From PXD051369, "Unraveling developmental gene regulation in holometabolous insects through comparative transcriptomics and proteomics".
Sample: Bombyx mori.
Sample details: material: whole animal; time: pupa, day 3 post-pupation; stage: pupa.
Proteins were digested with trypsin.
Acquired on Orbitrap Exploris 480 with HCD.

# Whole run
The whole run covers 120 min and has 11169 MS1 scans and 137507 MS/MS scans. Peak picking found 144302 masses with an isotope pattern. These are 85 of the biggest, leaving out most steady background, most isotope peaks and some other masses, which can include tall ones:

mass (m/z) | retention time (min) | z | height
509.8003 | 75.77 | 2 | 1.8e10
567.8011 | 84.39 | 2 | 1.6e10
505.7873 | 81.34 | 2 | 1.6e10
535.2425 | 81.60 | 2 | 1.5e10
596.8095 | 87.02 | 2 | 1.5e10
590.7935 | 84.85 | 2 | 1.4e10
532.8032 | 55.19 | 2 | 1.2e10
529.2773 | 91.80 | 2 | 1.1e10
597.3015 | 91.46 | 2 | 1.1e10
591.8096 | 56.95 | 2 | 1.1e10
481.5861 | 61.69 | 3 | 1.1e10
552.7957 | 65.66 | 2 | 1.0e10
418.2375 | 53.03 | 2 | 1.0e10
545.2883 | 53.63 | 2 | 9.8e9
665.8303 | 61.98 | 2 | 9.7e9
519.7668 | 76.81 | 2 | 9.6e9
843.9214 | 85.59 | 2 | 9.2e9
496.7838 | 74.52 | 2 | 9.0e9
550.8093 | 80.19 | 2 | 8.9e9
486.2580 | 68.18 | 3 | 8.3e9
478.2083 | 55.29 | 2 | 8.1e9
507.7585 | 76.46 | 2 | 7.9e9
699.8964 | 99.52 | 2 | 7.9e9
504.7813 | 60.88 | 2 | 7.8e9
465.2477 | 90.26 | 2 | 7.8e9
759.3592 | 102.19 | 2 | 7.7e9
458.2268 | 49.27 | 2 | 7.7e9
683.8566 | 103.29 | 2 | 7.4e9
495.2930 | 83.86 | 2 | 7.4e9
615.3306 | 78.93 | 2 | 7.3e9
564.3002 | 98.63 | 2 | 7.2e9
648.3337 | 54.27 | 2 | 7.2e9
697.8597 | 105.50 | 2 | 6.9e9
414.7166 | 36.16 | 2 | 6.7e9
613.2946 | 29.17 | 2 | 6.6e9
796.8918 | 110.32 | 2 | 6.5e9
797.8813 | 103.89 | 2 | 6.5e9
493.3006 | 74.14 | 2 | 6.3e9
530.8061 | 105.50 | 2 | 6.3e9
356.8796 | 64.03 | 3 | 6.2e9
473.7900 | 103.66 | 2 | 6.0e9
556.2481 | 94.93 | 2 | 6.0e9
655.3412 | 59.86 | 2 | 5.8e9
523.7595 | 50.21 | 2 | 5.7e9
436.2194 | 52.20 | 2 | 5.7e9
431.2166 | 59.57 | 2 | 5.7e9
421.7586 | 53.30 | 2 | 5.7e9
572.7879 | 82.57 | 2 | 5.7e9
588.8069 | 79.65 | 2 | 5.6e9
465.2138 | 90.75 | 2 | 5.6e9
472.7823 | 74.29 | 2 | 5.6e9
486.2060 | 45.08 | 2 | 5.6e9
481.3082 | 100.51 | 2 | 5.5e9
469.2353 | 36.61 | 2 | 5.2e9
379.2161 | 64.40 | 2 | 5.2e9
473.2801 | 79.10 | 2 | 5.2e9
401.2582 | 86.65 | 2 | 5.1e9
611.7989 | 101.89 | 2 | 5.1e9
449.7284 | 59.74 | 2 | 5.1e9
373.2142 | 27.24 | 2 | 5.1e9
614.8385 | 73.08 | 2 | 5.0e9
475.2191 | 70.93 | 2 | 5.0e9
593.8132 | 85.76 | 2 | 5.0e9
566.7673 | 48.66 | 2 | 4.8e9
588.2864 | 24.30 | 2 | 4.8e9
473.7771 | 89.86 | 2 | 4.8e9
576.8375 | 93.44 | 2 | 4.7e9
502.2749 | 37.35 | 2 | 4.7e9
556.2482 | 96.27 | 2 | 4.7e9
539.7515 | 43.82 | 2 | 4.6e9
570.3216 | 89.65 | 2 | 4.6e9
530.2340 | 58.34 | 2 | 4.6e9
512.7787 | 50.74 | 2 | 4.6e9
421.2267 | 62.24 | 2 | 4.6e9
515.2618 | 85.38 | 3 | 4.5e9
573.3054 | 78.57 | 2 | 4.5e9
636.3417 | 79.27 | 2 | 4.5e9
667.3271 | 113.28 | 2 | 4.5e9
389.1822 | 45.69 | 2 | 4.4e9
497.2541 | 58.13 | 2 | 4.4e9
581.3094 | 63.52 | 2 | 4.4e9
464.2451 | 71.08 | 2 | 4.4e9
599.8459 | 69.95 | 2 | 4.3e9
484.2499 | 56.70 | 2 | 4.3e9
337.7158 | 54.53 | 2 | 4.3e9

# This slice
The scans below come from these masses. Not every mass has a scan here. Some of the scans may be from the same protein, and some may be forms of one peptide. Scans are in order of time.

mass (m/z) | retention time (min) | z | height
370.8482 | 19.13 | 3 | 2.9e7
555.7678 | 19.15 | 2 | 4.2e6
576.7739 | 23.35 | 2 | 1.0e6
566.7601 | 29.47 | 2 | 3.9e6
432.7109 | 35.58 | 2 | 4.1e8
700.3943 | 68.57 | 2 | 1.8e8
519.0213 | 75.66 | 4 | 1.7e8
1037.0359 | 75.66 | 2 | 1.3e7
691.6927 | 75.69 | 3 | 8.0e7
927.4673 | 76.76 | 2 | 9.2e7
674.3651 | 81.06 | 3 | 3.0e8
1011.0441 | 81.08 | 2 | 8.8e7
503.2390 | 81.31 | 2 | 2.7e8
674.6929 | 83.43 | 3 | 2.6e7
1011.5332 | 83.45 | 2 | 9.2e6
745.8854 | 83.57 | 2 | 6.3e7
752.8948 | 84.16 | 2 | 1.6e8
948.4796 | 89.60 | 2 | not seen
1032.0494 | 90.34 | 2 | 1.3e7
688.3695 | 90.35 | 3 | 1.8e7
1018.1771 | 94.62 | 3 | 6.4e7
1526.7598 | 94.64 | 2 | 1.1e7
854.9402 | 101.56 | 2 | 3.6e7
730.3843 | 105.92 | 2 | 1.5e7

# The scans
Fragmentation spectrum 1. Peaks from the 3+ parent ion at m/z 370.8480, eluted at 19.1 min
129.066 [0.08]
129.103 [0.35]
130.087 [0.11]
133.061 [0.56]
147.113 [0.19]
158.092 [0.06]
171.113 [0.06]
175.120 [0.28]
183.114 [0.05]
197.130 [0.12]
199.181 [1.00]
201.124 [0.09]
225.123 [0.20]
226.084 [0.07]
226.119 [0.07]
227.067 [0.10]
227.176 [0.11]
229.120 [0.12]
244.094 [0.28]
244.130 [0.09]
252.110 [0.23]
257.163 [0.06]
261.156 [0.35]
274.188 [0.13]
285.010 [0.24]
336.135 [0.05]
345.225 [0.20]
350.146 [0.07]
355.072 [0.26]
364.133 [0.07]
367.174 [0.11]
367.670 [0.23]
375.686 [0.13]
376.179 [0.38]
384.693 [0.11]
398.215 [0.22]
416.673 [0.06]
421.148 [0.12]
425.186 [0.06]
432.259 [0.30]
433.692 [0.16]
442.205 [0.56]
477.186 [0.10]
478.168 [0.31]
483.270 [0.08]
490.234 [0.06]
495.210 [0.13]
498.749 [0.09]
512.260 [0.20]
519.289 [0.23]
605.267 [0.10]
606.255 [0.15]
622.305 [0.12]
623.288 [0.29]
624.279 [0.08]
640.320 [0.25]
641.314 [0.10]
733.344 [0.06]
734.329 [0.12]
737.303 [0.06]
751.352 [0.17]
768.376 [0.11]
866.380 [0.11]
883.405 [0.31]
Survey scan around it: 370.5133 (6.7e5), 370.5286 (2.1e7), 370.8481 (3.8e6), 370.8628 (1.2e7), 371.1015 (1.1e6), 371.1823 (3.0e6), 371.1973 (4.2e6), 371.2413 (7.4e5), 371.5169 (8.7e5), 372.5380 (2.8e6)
Identified fragments: 175.120 y1, 274.188 y2, 345.225 y3, 432.259 y4, 519.289 y5, 244.094 b2, 158.092 y1-17, 257.163 y2-17, 226.084 b2-18, 227.067 b2-17, 421.148 b4-17, 477.186 b5-18, 478.168 b5-17
Candidate: QDHGGPSSAVR
ID confidence: firm
Probably mixed in: LIDQQNHNK, charge 3, m/z 370.53; its peaks: 147.113 y1, 227.176 b2, 261.156 y2, 398.215 y3, 512.260 y4, 640.320 y5, 768.376 y6, 883.405 y7

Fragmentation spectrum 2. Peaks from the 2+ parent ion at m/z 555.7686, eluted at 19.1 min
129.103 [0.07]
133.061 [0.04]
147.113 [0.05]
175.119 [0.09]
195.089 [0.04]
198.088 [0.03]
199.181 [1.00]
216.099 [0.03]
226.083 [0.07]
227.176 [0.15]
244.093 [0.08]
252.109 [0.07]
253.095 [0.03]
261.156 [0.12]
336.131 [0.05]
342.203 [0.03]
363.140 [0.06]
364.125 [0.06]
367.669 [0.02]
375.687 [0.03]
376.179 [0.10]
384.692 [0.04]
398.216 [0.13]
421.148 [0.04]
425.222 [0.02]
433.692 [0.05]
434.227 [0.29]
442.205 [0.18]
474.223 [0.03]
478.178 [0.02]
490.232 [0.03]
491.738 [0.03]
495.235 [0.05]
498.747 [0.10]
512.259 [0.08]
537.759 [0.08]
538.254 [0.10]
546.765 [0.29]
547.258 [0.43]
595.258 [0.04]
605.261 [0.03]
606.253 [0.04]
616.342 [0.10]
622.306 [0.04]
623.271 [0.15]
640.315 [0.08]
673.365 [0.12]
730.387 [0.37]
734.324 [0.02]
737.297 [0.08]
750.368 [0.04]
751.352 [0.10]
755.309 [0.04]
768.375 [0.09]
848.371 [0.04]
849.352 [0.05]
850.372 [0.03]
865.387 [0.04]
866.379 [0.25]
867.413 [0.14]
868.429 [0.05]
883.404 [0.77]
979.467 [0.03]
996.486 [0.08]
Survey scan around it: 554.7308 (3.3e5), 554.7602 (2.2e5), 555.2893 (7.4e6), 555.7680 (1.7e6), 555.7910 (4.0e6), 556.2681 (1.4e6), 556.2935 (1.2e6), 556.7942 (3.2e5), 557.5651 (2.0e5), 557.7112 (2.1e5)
Identified fragments: 175.119 y1, 616.342 y6, 673.365 y7, 730.387 y8, 434.227 y9(2+), 491.738 y10(2+), 244.093 b2, 425.222 y9-18(2+), 226.083 b2-18, 363.140 b3-18, 364.125 b3-17, 421.148 b4-17, 216.099 a2, 546.765 p-18(2+), 547.258 p-17(2+), 252.109 int(HGG)
Candidate: QDHGGPSSAVR
ID confidence: firm
Probably mixed in: LIDQQNHNK, charge 2, m/z 555.29; its peaks: 147.113 y1, 227.176 b2, 261.156 y2, 342.203 b3, 398.216 y3, 512.259 y4, 640.315 y5, 768.375 y6, 883.404 y7, 996.486 y8

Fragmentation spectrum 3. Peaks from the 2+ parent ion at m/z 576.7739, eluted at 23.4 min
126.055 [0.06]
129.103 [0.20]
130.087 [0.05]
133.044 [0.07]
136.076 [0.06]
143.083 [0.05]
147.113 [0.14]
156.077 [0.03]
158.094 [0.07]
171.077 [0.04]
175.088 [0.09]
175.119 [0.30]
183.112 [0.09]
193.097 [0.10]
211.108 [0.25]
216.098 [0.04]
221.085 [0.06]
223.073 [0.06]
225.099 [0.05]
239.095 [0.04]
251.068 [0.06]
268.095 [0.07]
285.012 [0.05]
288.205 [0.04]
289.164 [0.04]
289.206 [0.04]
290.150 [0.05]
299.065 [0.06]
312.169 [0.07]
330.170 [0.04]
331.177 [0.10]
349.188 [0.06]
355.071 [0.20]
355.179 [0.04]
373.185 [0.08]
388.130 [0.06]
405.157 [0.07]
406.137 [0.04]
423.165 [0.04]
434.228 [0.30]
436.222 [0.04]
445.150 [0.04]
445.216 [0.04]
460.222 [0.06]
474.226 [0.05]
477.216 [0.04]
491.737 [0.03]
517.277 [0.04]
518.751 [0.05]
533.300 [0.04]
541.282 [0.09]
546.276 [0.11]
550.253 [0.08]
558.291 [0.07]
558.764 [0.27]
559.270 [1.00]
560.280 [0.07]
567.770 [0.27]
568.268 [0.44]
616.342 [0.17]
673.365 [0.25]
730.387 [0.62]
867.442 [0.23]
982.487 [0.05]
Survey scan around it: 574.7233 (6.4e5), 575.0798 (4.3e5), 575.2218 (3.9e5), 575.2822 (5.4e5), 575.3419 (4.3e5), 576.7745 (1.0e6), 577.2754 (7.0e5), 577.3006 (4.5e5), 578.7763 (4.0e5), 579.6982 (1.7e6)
Compared with scan 2, this peptide measures about 42.01 Da heavier. The peaks in common include that scan's y1, y6, y7, y8, y9(2+) and y10(2+).
Identified fragments: 175.119 y1, 616.342 y6, 673.365 y7, 730.387 y8, 867.442 y9, 434.228 y9(2+), 982.487 y10, 491.737 y10(2+), 171.077 b1, 423.165 b3, 158.094 y1-17, 268.095 b2-18, 405.157 b3-18, 406.137 b3-17, 143.083 a1, 567.770 p-18(2+), 568.268 p-17(2+)
Candidate: (+42.01)-QDHGGPSSAVR
ID confidence: fair

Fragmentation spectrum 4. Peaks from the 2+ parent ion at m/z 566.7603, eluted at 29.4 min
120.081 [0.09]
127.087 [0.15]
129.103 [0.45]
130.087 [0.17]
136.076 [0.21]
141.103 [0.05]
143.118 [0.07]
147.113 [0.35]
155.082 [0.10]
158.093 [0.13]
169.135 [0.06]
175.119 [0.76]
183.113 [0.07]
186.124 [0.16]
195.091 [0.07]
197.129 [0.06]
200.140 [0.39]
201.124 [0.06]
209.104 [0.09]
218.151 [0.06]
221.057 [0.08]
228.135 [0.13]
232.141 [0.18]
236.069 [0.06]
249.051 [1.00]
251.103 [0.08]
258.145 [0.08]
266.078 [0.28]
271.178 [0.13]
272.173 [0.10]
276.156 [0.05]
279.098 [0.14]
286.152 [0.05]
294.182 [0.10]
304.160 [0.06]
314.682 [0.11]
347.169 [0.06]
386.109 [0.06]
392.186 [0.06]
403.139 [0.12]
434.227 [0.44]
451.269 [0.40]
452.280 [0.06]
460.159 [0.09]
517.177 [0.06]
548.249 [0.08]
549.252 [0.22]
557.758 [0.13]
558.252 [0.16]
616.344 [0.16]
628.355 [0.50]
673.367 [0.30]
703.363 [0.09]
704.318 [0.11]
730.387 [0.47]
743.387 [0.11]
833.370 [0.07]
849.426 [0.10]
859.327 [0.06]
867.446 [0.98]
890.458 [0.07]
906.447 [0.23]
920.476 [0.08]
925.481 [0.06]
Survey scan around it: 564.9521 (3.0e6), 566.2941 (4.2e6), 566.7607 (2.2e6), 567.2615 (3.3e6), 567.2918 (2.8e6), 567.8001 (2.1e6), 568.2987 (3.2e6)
Against scan 2, this peptide measures about 21.98 Da heavier. The peaks in common include that scan's y1, y6, y7, y8 and y9(2+). Moved by the same mass: that scan's b2 to 266.078.
Identified fragments: 175.119 y1, 616.344 y6, 673.367 y7, 730.387 y8, 867.446 y9, 434.227 y9(2+), 266.078 b2, 403.139 b3, 460.159 b4, 517.177 b5, 859.327 b9, 158.093 y1-17, 849.426 y9-18, 249.051 b2-17, 386.109 b3-17, 557.758 p-18(2+), 558.252 p-17(2+), 127.087 int(GP-28), 155.082 int(GP), 195.091 int(HG), 258.145 int(SAV)
Candidate: QDHGGPSSAVR with a sodium ion in place of a proton (+21.982 Da) (unlocalised)
ID confidence: good

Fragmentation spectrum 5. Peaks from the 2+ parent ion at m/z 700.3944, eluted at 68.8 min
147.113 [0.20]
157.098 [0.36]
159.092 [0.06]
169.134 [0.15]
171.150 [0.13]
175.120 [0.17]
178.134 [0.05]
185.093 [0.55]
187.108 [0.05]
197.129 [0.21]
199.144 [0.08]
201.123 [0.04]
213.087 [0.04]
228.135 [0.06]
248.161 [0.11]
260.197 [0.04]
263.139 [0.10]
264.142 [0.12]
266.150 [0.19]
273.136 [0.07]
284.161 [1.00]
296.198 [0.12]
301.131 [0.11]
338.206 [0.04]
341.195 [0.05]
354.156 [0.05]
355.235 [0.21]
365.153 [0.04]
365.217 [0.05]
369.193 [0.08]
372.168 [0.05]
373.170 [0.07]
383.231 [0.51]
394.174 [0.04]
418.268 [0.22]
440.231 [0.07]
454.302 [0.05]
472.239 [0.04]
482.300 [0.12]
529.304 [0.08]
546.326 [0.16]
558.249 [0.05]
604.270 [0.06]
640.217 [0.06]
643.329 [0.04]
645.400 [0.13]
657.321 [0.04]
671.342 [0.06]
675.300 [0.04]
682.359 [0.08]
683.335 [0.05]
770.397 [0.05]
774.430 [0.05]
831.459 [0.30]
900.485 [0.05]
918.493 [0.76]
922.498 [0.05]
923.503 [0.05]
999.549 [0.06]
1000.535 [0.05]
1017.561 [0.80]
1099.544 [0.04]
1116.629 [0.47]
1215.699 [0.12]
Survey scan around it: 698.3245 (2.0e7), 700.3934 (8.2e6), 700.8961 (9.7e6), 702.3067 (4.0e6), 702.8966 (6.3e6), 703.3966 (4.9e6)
Identified fragments: 147.113 y1, 248.161 y2, 418.268 y4, 546.326 y5, 645.400 y6, 831.459 y8, 918.493 y9, 1017.561 y10, 1116.629 y11, 1215.699 y12, 185.093 b2, 284.161 b3, 383.231 b4, 482.300 b5, 529.304 y5-17, 900.485 y9-18, 999.549 y10-18, 1000.535 y10-17, 266.150 b3-18, 365.217 b4-18, 157.098 a2, 355.235 a4, 454.302 a5, 169.134 int(PV-28), 171.150 int(VV-28), 187.108 int(VS), 197.129 int(PV), 199.144 int(VV), 228.135 int(VQ), 296.198 int(PVV)
Candidate: SPVVVSGEVQGLTK
ID confidence: firm

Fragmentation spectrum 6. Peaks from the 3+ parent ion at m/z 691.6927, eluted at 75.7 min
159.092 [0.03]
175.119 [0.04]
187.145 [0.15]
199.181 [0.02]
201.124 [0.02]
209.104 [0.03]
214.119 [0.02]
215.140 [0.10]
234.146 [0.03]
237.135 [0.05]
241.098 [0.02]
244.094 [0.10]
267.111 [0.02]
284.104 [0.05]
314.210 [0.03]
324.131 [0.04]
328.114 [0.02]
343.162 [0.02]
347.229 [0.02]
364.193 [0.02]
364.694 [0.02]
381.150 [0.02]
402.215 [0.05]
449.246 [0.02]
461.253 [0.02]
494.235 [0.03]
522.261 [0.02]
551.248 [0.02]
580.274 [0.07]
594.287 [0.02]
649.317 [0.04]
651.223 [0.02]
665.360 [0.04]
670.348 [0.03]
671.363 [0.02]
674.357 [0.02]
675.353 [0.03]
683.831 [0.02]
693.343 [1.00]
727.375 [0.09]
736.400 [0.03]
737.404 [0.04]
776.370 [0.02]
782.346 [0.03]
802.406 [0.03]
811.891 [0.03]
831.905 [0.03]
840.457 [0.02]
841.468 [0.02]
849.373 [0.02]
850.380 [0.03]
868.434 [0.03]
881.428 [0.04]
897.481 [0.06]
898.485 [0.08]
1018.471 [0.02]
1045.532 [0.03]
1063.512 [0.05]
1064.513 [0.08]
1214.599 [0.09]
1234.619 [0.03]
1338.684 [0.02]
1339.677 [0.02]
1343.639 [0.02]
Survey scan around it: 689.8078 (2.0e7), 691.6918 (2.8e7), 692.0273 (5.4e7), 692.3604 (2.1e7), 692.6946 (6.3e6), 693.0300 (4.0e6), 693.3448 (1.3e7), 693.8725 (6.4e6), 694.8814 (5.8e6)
Identified fragments: 234.146 y2, 347.229 y3, 670.348 y6, 727.375 y7, 364.193 y7(2+), 840.457 y8, 897.481 y9, 449.246 y9(2+), 215.140 b2, 314.210 b3, 736.400 b7, 1063.512 b10, 187.145 a2, 201.124 int(LS), 209.104 int(HA), 237.135 int(VH), 267.111 int(HE), 324.131 int(HAD), 328.114 int(DPD), 381.150 int(GGHE)
Candidate: TLVVHADPDDLGLGGHELSK
ID confidence: firm

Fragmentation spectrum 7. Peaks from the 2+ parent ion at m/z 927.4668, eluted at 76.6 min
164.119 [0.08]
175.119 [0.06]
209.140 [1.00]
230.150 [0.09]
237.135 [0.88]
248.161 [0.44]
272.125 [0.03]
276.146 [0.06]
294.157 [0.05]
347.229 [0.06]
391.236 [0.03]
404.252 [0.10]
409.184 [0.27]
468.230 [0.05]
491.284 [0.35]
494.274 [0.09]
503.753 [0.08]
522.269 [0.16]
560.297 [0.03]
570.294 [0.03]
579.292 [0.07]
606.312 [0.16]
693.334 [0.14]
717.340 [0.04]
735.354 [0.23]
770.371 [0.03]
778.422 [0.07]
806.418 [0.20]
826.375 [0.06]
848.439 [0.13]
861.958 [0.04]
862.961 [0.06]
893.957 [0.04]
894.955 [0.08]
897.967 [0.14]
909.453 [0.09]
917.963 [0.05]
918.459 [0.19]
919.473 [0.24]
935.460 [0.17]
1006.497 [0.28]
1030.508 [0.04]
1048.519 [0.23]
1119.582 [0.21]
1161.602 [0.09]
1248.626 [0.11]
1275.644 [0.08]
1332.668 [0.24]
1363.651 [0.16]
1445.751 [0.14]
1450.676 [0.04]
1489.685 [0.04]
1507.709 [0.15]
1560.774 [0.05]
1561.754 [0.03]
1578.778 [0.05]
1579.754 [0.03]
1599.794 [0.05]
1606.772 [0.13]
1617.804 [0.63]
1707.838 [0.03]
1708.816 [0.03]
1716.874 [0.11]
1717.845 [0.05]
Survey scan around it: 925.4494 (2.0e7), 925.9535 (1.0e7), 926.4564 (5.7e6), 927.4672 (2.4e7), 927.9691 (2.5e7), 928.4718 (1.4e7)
Identified fragments: 248.161 y2, 347.229 y3, 404.252 y4, 491.284 y5, 606.312 y6, 735.354 y7, 848.439 y8, 919.473 y9, 1048.519 y10, 1161.602 y11, 1275.644 y12, 1332.668 y13, 1445.751 y14, 1560.774 y15, 1617.804 y16, 1716.874 y17, 237.135 b2, 294.157 b3, 409.184 b4, 522.269 b5, 579.292 b6, 693.334 b7, 806.418 b8, 935.460 b9, 468.230 b9(2+), 1006.497 b10, 503.753 b10(2+), 1119.582 b11, 560.297 b11(2+), 1248.626 b12, 1363.651 b13, 1450.676 b14, 1507.709 b15, 1606.772 b16, 1707.838 b17, 230.150 y2-18, 717.340 y7-18, 1030.508 y10-18, 1599.794 y16-18, 276.146 b3-18, 1489.685 b15-18, 209.140 a2, 494.274 a5, 778.422 a8, 1578.778 a16, 918.459 p-18(2+), 272.125 int(VGD)
Candidate: HVGDLGNIEAIEDSGVTK
ID confidence: firm

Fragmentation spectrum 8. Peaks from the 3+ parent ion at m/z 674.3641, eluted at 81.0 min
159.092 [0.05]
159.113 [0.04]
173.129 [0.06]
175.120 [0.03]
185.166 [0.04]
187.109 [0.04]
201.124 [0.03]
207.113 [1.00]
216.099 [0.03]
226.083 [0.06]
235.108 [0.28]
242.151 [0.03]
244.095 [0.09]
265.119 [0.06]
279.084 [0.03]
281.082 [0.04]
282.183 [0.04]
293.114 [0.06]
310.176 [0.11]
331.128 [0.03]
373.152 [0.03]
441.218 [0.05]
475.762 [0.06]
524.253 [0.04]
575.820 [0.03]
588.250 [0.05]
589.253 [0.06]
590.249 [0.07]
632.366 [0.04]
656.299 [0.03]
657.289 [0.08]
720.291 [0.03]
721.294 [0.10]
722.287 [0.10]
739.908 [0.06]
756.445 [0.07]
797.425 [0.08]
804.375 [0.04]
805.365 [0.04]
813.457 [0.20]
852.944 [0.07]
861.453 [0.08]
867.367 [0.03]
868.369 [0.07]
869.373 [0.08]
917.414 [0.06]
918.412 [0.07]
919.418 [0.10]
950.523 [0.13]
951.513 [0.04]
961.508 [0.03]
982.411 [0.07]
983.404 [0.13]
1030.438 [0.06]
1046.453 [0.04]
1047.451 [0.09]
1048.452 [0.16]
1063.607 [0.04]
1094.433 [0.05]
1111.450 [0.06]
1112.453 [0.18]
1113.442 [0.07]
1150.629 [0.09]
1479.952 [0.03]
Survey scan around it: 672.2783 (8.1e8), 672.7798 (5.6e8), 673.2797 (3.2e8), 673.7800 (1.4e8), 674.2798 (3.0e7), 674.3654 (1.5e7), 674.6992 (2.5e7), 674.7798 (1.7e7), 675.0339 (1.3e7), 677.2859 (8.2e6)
Identified fragments: 175.120 y1, 756.445 y7, 813.457 y8, 950.523 y9, 475.762 y9(2+), 1063.607 y10, 1150.629 y11, 575.820 y11(2+), 632.366 y12(2+), 739.908 y14(2+), 797.425 y15(2+), 861.453 y16(2+), 961.508 y18(2+), 187.109 b2, 852.944 y16-17(2+), 282.183 b3-18, 159.113 a2, 331.128 int(QDS)
Candidate: VSIQDSQISLHGPNSIIGR
ID confidence: firm

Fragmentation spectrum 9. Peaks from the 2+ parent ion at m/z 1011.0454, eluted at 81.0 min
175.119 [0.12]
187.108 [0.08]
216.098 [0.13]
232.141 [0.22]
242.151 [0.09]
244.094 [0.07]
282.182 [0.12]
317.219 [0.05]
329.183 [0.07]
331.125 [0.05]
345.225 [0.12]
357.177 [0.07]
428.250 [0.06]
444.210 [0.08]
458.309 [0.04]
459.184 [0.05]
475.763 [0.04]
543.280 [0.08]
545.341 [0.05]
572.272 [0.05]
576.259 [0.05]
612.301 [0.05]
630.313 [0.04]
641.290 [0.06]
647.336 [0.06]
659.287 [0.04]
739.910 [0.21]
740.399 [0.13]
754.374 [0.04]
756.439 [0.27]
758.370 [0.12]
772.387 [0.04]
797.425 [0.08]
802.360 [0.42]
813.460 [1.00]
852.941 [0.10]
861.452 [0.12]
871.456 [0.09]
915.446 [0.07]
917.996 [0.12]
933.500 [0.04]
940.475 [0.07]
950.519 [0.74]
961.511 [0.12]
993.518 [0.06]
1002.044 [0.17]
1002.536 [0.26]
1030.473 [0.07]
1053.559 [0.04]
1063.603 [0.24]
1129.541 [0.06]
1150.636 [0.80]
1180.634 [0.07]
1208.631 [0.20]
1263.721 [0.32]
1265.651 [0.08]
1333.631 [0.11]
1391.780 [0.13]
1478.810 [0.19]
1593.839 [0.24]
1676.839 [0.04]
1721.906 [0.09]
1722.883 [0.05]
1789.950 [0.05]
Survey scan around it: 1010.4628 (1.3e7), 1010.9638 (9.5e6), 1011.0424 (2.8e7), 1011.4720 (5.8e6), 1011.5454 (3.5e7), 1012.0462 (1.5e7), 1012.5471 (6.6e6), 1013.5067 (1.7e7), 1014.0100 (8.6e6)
Same neutral mass as scan 8, in a different charge state and at about the same time. Recurring here: scan 8's y9, y9(2+), y10, y11, y14(2+), y15(2+), y16(2+) and y18(2+).
Identified fragments: 175.119 y1, 232.141 y2, 345.225 y3, 458.309 y4, 545.341 y5, 756.439 y7, 813.460 y8, 950.519 y9, 475.763 y9(2+), 1063.603 y10, 1150.636 y11, 1263.721 y12, 1391.780 y13, 1478.810 y14, 739.910 y14(2+), 1593.839 y15, 797.425 y15(2+), 1721.906 y16, 861.452 y16(2+), 917.996 y17(2+), 961.511 y18(2+), 187.108 b2, 428.250 b4, 543.280 b5, 630.313 b6, 758.370 b7, 871.456 b8, 1208.631 b11, 1265.651 b12, 1789.950 b17, 933.500 y9-17, 852.941 y16-17(2+), 282.182 b3-18, 612.301 b6-18, 940.475 b9-18, 1053.559 b10-18, 1180.634 a11, 1002.044 p-18(2+), 1002.536 p-17(2+), 242.151 int(IQ), 244.094 int(QD), 329.183 int(SIQ), 331.125 int(QDS), 357.177 int(IQD), 444.210 int(SIQD), 459.184 int(QDSQ)
Candidate: VSIQDSQISLHGPNSIIGR
ID confidence: firm
Probably mixed in: NTGAEDVGFVDIPEGDEQK, charge 2, m/z 1010.46; its peaks: 216.098 b2, 802.360 y7, 915.446 y8, 1030.473 y9, 1129.541 y10, 1333.631 y12

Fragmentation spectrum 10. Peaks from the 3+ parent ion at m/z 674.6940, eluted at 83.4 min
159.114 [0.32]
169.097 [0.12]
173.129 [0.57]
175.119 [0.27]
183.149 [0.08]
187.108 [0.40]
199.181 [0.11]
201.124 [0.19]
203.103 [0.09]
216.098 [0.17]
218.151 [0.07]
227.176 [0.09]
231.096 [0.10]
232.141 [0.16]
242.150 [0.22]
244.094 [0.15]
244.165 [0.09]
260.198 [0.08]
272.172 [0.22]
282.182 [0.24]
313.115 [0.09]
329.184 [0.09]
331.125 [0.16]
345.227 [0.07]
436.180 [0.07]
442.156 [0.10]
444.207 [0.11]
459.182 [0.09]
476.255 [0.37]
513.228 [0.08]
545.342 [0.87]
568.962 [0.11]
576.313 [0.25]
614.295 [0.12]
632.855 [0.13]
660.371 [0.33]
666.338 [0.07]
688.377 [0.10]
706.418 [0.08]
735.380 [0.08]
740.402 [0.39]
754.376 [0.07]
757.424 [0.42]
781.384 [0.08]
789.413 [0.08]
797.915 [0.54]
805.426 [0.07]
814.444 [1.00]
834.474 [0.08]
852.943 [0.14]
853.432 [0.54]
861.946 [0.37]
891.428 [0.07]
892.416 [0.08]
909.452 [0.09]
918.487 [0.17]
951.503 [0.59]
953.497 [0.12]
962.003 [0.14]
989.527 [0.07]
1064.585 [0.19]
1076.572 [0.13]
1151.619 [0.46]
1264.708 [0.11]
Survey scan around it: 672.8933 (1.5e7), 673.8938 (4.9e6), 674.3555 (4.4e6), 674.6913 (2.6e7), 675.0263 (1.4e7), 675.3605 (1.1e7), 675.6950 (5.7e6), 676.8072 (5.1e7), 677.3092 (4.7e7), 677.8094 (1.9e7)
Relative to scan 9, this peptide measures about 0.98 Da heavier. The peaks in common include scan 9's b2, y1, y2, y3 and y5. Moved by the same mass, divided by the ion's charge: scan 9's y7 to 757.424, y8 to 814.444, y9 to 951.503, y9(2+) to 476.255, y10 to 1064.585.
Identified fragments: 175.119 y1, 232.141 y2, 345.227 y3, 545.342 y5, 660.371 y6, 757.424 y7, 814.444 y8, 951.503 y9, 476.255 y9(2+), 1064.585 y10, 1151.619 y11, 576.313 y11(2+), 1264.708 y12, 632.855 y12(2+), 740.402 y14(2+), 797.915 y15(2+), 861.946 y16(2+), 918.487 y17(2+), 962.003 y18(2+), 187.108 b2, 688.377 y13-17(2+), 852.943 y16-18(2+), 953.497 y18-17(2+), 169.097 b2-18, 282.182 b3-18, 159.114 a2, 173.129 int(SI-28), 199.181 int(II-28), 201.124 int(SI), 216.098 int(SQ), 227.176 int(II), 242.150 int(IQ), 244.094 int(QD), 313.115 int(QDS-18), 329.184 int(SIQ), 331.125 int(QDS), 444.207 int(SIQD), 459.182 int(QDSQ)
Candidate: VSIQDSQISLHGPN(+0.98)SIIGR
ID confidence: firm

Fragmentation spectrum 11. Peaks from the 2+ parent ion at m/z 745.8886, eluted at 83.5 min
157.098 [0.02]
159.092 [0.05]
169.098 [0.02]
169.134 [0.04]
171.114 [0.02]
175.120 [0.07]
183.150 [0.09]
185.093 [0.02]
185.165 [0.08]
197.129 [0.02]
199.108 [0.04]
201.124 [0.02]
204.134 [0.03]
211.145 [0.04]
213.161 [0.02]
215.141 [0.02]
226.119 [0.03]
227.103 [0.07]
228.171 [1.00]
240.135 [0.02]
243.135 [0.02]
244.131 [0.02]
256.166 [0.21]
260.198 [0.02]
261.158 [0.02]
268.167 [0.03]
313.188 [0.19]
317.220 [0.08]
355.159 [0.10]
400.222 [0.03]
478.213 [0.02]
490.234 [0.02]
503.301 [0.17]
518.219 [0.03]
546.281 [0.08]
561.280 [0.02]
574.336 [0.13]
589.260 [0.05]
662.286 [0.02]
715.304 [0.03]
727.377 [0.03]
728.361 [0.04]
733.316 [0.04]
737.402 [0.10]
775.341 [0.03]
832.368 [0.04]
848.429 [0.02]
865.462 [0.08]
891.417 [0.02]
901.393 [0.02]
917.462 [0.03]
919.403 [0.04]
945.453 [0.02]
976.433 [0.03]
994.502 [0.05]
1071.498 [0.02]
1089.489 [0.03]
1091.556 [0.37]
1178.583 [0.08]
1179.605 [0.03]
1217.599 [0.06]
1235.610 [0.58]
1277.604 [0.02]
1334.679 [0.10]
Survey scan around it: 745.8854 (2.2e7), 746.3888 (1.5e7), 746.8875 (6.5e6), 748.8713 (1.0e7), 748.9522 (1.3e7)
Identified fragments: 260.198 y2, 317.220 y3, 503.301 y4, 574.336 y5, 737.402 y6, 865.462 y7, 994.502 y8, 1091.556 y9, 546.281 y9(2+), 1178.583 y10, 1235.610 y11, 1334.679 y12, 157.098 b1, 256.166 b2, 313.188 b3, 400.222 b4, 848.429 y7-17, 1217.599 y11-18, 228.171 a2, 171.114 int(GI), 185.093 int(SP), 199.108 int(PE-28), 226.119 int(VGS-18), 227.103 int(PE), 244.131 int(VGS), 478.213 int(YAWG), 589.260 int(PEQYA), 775.341 int(PEQYAW), 159.092 Imm-W
Candidate: (+57.02)-VVGSPEQYAWGIK
ID confidence: good

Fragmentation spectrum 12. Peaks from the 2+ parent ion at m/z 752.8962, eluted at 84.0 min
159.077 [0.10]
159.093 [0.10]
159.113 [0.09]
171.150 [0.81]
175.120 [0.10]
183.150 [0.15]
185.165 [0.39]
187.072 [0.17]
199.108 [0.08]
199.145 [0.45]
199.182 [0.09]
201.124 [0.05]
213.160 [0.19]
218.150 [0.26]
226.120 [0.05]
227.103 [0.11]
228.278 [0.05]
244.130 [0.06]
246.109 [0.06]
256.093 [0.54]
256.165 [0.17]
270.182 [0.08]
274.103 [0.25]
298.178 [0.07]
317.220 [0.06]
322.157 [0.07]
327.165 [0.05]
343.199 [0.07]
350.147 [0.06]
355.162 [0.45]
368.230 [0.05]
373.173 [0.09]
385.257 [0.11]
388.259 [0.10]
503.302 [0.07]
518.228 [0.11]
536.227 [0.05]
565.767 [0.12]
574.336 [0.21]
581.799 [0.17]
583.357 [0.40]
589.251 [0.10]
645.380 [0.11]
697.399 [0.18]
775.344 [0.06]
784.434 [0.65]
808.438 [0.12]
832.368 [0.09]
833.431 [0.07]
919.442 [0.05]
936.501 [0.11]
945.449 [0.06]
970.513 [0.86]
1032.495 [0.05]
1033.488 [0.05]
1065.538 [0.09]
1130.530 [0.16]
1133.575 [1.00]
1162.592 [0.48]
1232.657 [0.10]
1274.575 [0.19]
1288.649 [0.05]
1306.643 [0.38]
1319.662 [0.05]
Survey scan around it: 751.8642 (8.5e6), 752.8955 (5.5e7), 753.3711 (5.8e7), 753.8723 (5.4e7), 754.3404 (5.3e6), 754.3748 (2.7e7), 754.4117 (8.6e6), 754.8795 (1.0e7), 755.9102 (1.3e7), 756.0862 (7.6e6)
Identified fragments: 218.150 y2, 388.259 y4, 574.336 y5, 645.380 y6, 808.438 y7, 936.501 y8, 1065.538 y9, 1162.592 y10, 581.799 y10(2+), 1306.643 y12, 199.145 b2, 256.165 b3, 343.199 b4, 201.124 y2-17, 171.150 a2, 226.120 int(VGS-18), 244.130 int(VGS), 355.162 int(PEQ), 518.228 int(PEQY), 775.344 int(PEQYAW), 159.093 Imm-W
Candidate: VVGSPEQYAWGIKA
ID confidence: firm

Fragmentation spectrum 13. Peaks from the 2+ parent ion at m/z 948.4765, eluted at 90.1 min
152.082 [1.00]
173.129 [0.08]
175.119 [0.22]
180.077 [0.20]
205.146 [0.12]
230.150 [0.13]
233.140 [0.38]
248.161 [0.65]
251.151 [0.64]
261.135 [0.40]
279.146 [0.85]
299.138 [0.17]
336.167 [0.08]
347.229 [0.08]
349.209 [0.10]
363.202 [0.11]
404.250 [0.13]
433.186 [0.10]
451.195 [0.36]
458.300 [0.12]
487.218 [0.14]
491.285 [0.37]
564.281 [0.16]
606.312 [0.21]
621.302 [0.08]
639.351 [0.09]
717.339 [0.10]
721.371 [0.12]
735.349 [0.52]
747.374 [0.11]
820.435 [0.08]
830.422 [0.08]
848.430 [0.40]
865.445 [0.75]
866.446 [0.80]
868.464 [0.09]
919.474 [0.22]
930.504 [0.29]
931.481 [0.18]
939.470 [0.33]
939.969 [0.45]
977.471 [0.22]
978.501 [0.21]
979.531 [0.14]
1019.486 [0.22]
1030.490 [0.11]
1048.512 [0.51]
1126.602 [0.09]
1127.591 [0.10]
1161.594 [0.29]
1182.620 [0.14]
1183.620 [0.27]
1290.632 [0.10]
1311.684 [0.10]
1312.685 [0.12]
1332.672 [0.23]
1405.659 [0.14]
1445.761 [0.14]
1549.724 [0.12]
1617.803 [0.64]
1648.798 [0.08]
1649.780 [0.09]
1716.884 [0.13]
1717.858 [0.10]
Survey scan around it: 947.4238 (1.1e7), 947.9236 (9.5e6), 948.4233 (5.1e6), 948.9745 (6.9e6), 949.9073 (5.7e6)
Against scan 7, the neutral mass is about 42.02 Da heavier. The peaks in common include scan 7's y4, y5, y6, y9, y13, y14, y16 and y17. Moved by the same mass: that scan's b3 to 336.167, b4 to 451.195, b5 to 564.281, b6 to 621.302, b7 to 735.349.
Identified fragments: 248.161 y2, 347.229 y3, 404.250 y4, 491.285 y5, 606.312 y6, 919.474 y9, 1332.672 y13, 1445.761 y14, 1617.803 y16, 1716.884 y17, 180.077 b1, 279.146 b2, 336.167 b3, 451.195 b4, 564.281 b5, 621.302 b6, 735.349 b7, 848.430 b8, 977.471 b9, 1048.512 b10, 1161.594 b11, 1290.632 b12, 1405.659 b13, 1549.724 b15, 1648.798 b16, 230.150 y2-18, 261.135 b2-18, 433.186 b4-18, 717.339 b7-18, 830.422 b8-18, 1030.490 b10-18, 152.082 a1, 251.151 a2, 820.435 a8, 939.470 p-18(2+), 939.969 p-17(2+)
Candidate: (+42.01)-HVGDLGNIEAIEDSGVTK
ID confidence: good

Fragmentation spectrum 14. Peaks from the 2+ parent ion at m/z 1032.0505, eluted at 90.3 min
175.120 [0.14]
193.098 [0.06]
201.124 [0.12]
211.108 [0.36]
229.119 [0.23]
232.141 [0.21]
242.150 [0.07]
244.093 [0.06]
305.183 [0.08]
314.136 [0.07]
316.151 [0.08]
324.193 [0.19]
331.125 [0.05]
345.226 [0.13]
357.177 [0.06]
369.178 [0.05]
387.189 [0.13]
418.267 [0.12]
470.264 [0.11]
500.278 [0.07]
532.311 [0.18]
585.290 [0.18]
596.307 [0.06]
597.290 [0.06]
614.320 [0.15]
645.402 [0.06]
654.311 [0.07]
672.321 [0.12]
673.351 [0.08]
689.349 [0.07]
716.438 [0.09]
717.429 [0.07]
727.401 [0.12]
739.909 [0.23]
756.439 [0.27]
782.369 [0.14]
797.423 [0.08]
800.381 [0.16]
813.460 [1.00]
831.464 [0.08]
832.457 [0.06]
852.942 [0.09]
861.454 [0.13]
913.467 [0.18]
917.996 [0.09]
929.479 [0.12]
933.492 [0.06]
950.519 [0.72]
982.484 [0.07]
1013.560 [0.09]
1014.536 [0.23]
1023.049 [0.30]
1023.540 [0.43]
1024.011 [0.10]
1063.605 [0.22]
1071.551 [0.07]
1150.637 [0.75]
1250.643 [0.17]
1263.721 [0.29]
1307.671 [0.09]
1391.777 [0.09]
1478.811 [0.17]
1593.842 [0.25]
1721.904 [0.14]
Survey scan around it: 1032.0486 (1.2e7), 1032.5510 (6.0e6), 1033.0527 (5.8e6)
Against scan 9, the neutral mass is about 42.01 Da heavier. Shared peaks include that scan's y13, y14, y14(2+), y15, y15(2+), y16, y16(2+) and y17(2+). Shifted by that mass: scan 9's b2 to 229.119, b4 to 470.264, b5 to 585.290, b6 to 672.321, b7 to 800.381.
Identified fragments: 175.120 y1, 232.141 y2, 345.226 y3, 756.439 y7, 813.460 y8, 950.519 y9, 1063.605 y10, 532.311 y10(2+), 1150.637 y11, 1263.721 y12, 1391.777 y13, 1478.811 y14, 739.909 y14(2+), 1593.842 y15, 797.423 y15(2+), 1721.904 y16, 861.454 y16(2+), 917.996 y17(2+), 229.119 b2, 470.264 b4, 585.290 b5, 672.321 b6, 800.381 b7, 913.467 b8, 1250.643 b11, 1307.671 b12, 933.492 y9-17, 852.942 y16-17(2+), 211.108 b2-18, 324.193 b3-18, 654.311 b6-18, 782.369 b7-18, 982.484 b9-18, 201.124 a2, 1023.049 p-18(2+), 1023.540 p-17(2+), 242.150 int(IQ), 244.093 int(QD), 331.125 int(QDS), 357.177 int(IQD)
Candidate: (+42.01)-VSIQDSQISLHGPNSIIGR
ID confidence: good

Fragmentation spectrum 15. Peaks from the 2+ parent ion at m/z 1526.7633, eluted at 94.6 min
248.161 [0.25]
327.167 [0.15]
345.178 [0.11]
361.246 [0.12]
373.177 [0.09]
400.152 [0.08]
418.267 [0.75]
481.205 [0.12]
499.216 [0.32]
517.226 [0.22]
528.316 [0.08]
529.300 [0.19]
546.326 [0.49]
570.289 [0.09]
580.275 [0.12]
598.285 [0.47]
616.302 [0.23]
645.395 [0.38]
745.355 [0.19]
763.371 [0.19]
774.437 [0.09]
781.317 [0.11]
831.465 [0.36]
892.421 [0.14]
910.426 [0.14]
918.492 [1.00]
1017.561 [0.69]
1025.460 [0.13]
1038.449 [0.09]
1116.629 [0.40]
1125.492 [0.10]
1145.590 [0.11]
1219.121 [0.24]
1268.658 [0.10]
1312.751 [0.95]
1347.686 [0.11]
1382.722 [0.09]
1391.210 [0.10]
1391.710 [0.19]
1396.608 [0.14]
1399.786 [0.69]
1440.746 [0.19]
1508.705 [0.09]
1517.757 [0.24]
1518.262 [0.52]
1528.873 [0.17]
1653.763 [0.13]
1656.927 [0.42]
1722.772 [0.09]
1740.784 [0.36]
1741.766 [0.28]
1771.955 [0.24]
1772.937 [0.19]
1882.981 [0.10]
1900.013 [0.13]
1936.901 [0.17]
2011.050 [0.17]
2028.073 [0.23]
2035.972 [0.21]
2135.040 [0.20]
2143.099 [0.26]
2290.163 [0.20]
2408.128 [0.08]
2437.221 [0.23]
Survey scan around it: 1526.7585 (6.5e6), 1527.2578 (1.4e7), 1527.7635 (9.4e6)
Relative to scan 5, this peptide measures about 1652.74 Da heavier. The peaks in common include scan 5's y2, y4, y5, y6, y8, y9, y10 and y11. Moved by the same mass: that scan's b3 to 1936.901 (b18 here), b4 to 2035.972 (b19 here), b5 to 2135.040 (b20 here).
Identified fragments: 248.161 y2, 361.246 y3, 418.267 y4, 546.326 y5, 645.395 y6, 774.437 y7, 831.465 y8, 918.492 y9, 1017.561 y10, 1116.629 y11, 1312.751 y13, 1399.786 y14, 1656.927 y16, 1771.955 y17, 1900.013 y18, 2028.073 y19, 2143.099 y20, 2290.163 y21, 1145.590 y21(2+), 2437.221 y22, 1219.121 y22(2+), 1268.658 y23(2+), 1347.686 y25(2+), 1391.210 y26(2+), 1440.746 y27(2+), 517.226 b6, 616.302 b7, 763.371 b8, 910.426 b9, 1025.460 b10, 1396.608 b13, 1653.763 b15, 1740.784 b16, 1936.901 b18, 2035.972 b19, 2135.040 b20, 2408.128 b23, 528.316 y5-18, 529.300 y5-17, 1882.981 y18-17, 2011.050 y19-17, 499.216 b6-18, 598.285 b7-18, 745.355 b8-18, 892.421 b9-18, 1722.772 b16-18, 1517.757 p-18(2+), 1518.262 p-17(2+), 327.167 int(EKS-18), 345.178 int(EKS), 1391.710 y26(2+) 13C
Candidate: GDVSGTVFFDQQDEKSPVVVSGEVQGLTK
ID confidence: firm

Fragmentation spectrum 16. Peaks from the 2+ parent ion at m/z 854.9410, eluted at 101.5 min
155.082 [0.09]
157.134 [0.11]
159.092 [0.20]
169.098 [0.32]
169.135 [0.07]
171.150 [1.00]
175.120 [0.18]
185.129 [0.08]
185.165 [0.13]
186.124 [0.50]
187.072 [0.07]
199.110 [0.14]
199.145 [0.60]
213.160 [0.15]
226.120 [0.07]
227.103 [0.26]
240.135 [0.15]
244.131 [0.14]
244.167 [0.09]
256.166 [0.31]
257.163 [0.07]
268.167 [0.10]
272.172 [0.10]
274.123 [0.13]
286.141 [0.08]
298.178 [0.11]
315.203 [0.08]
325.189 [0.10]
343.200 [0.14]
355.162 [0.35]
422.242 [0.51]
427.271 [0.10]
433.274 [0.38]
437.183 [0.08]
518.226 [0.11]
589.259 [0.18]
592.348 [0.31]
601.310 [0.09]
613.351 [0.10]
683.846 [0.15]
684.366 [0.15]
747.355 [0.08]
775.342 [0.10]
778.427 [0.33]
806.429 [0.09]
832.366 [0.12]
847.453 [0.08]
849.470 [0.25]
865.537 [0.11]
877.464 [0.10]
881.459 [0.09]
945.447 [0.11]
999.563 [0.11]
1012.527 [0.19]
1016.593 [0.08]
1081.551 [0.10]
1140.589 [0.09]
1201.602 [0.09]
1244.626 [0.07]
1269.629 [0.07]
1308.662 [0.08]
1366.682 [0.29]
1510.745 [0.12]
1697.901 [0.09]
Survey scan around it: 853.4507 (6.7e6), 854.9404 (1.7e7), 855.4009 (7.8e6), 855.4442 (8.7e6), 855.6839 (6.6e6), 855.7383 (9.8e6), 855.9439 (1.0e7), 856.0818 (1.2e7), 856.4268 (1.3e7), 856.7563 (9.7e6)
Against scan 12, the neutral mass is about 204.09 Da heavier. Recurring here: scan 12's b2, b3 and b4. Moved by the same mass: scan 12's y2 to 422.242 (y3 here), y4 to 592.348 (y5 here), y5 to 778.427 (y6 here), y6 to 849.470 (y7 here), y7 to 1012.527 (y8 here).
Identified fragments: 422.242 y3, 592.348 y5, 778.427 y6, 849.470 y7, 1012.527 y8, 1140.589 y9, 1269.629 y10, 1366.682 y11, 683.846 y11(2+), 1510.745 y13, 199.145 b2, 256.166 b3, 343.200 b4, 747.355 y13-17(2+), 325.189 b4-18, 171.150 a2, 315.203 a4, 199.110 int(PE-28), 226.120 int(VGS-18), 227.103 int(PE), 244.131 int(VGS), 257.163 int(K(+57.02)A), 355.162 int(PEQ), 427.271 int(GIK(+57.02)A), 518.226 int(PEQY), 775.342 int(PEQYAW), 159.092 Imm-W
Candidate: VVGSPEQYAWGIK(+57.02)AF
ID confidence: fair

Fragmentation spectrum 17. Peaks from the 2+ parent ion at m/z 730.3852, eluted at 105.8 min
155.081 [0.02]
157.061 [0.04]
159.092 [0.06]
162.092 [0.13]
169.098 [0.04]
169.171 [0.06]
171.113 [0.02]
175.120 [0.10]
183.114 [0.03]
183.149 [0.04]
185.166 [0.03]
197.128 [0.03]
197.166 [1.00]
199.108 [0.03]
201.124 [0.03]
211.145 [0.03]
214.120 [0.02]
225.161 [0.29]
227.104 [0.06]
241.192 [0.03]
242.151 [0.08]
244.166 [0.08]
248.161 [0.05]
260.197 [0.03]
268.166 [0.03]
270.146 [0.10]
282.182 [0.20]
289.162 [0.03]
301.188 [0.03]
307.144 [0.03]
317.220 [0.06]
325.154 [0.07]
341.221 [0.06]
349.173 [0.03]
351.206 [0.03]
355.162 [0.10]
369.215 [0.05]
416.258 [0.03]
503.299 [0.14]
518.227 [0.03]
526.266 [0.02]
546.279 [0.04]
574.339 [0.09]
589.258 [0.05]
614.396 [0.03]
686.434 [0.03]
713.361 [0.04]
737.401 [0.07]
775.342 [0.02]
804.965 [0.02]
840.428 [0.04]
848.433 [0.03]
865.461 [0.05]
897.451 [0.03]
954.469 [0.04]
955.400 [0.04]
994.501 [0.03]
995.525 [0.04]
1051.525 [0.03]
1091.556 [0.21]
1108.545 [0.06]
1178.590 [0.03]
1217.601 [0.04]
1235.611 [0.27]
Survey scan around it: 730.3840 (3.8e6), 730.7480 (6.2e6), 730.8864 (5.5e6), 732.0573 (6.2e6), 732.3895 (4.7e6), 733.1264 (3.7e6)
Against scan 11, this peptide measures about 31.01 Da lighter. The peaks in common include that scan's y5, y6, y7, y8, y9, y9(2+), y10 and y11. Shifted by that mass: that scan's b2 to 225.161, b3 to 282.182, b4 to 369.215.
Identified fragments: 260.197 y2, 317.220 y3, 503.299 y4, 574.339 y5, 737.401 y6, 865.461 y7, 994.501 y8, 1091.556 y9, 546.279 y9(2+), 1178.590 y10, 1235.611 y11, 225.161 b2, 282.182 b3, 369.215 b4, 848.433 y7-17, 1217.601 y11-18, 351.206 b4-18, 197.166 a2, 341.221 a4, 171.113 int(GI), 199.108 int(PE-28), 227.104 int(PE), 355.162 int(PEQ), 518.227 int(PEQY), 775.342 int(PEQYAW), 159.092 Imm-W
Candidate: (+26.02)-VVGSPEQYAWGIK
ID confidence: fair

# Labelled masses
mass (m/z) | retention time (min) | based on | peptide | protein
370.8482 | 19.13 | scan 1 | QDHGGPSSAVR | Superoxide dismutase [Cu-Zn] (P82205)
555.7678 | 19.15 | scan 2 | QDHGGPSSAVR | Superoxide dismutase [Cu-Zn] (P82205)
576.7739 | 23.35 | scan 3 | (+42.01)-QDHGGPSSAVR (uncertain) | Superoxide dismutase [Cu-Zn] (P82205), if the peptide is right
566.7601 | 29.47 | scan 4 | QDHGGPSSAVR and a sodium ion in place of a proton (+21.982 Da), position not fixed by the fragments | Superoxide dismutase [Cu-Zn] (P82205)
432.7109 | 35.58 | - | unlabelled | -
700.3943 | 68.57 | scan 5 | SPVVVSGEVQGLTK | Superoxide dismutase [Cu-Zn] (P82205)
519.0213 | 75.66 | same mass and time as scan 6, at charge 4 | TLVVHADPDDLGLGGHELSK | Superoxide dismutase [Cu-Zn] (P82205)
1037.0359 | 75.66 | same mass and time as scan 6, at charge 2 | TLVVHADPDDLGLGGHELSK | Superoxide dismutase [Cu-Zn] (P82205)
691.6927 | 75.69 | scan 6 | TLVVHADPDDLGLGGHELSK | Superoxide dismutase [Cu-Zn] (P82205)
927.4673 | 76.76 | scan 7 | HVGDLGNIEAIEDSGVTK | Superoxide dismutase [Cu-Zn] (P82205)
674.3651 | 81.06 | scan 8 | VSIQDSQISLHGPNSIIGR | Superoxide dismutase [Cu-Zn] (P82205)
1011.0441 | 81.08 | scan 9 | VSIQDSQISLHGPNSIIGR | Superoxide dismutase [Cu-Zn] (P82205)
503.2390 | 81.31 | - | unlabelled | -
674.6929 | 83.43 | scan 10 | VSIQDSQISLHGPN(+0.98)SIIGR | Superoxide dismutase [Cu-Zn] (P82205)
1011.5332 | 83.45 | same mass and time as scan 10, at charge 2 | VSIQDSQISLHGPN(+0.98)SIIGR | Superoxide dismutase [Cu-Zn] (P82205)
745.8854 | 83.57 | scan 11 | (+57.02)-VVGSPEQYAWGIK | 30K protein 3 (H9B436)
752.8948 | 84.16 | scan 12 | VVGSPEQYAWGIKA | 30K protein 3 (H9B436)
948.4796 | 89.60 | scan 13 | (+42.01)-HVGDLGNIEAIEDSGVTK | Superoxide dismutase [Cu-Zn] (P82205)
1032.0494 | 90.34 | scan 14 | (+42.01)-VSIQDSQISLHGPNSIIGR | Superoxide dismutase [Cu-Zn] (P82205)
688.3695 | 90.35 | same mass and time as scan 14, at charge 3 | (+42.01)-VSIQDSQISLHGPNSIIGR | Superoxide dismutase [Cu-Zn] (P82205)
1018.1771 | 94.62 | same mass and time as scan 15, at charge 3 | GDVSGTVFFDQQDEKSPVVVSGEVQGLTK | Superoxide dismutase [Cu-Zn] (P82205)
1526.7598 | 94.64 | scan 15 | GDVSGTVFFDQQDEKSPVVVSGEVQGLTK | Superoxide dismutase [Cu-Zn] (P82205)
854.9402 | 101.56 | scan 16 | VVGSPEQYAWGIK(+57.02)AF (uncertain) | 30K protein 3 (H9B436), if the peptide is right
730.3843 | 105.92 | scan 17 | (+26.02)-VVGSPEQYAWGIK (uncertain) | 30K protein 3 (H9B436), if the peptide is right

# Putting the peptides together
- Scans 1, 2, 4, 5, 6, 7, 8, 9, 10, 13, 14 and 15: 6 peptides of Superoxide dismutase [Cu-Zn] (P82205). These scans cover residues 11-39 and 68-135 of its 154 residues. Scan 3 may belong here too.
- Scans 11 and 12: 2 peptides of 30K protein 3 (H9B436). These scans cover residues 241-254 of its 255 residues. Scans 16 and 17 may belong here too.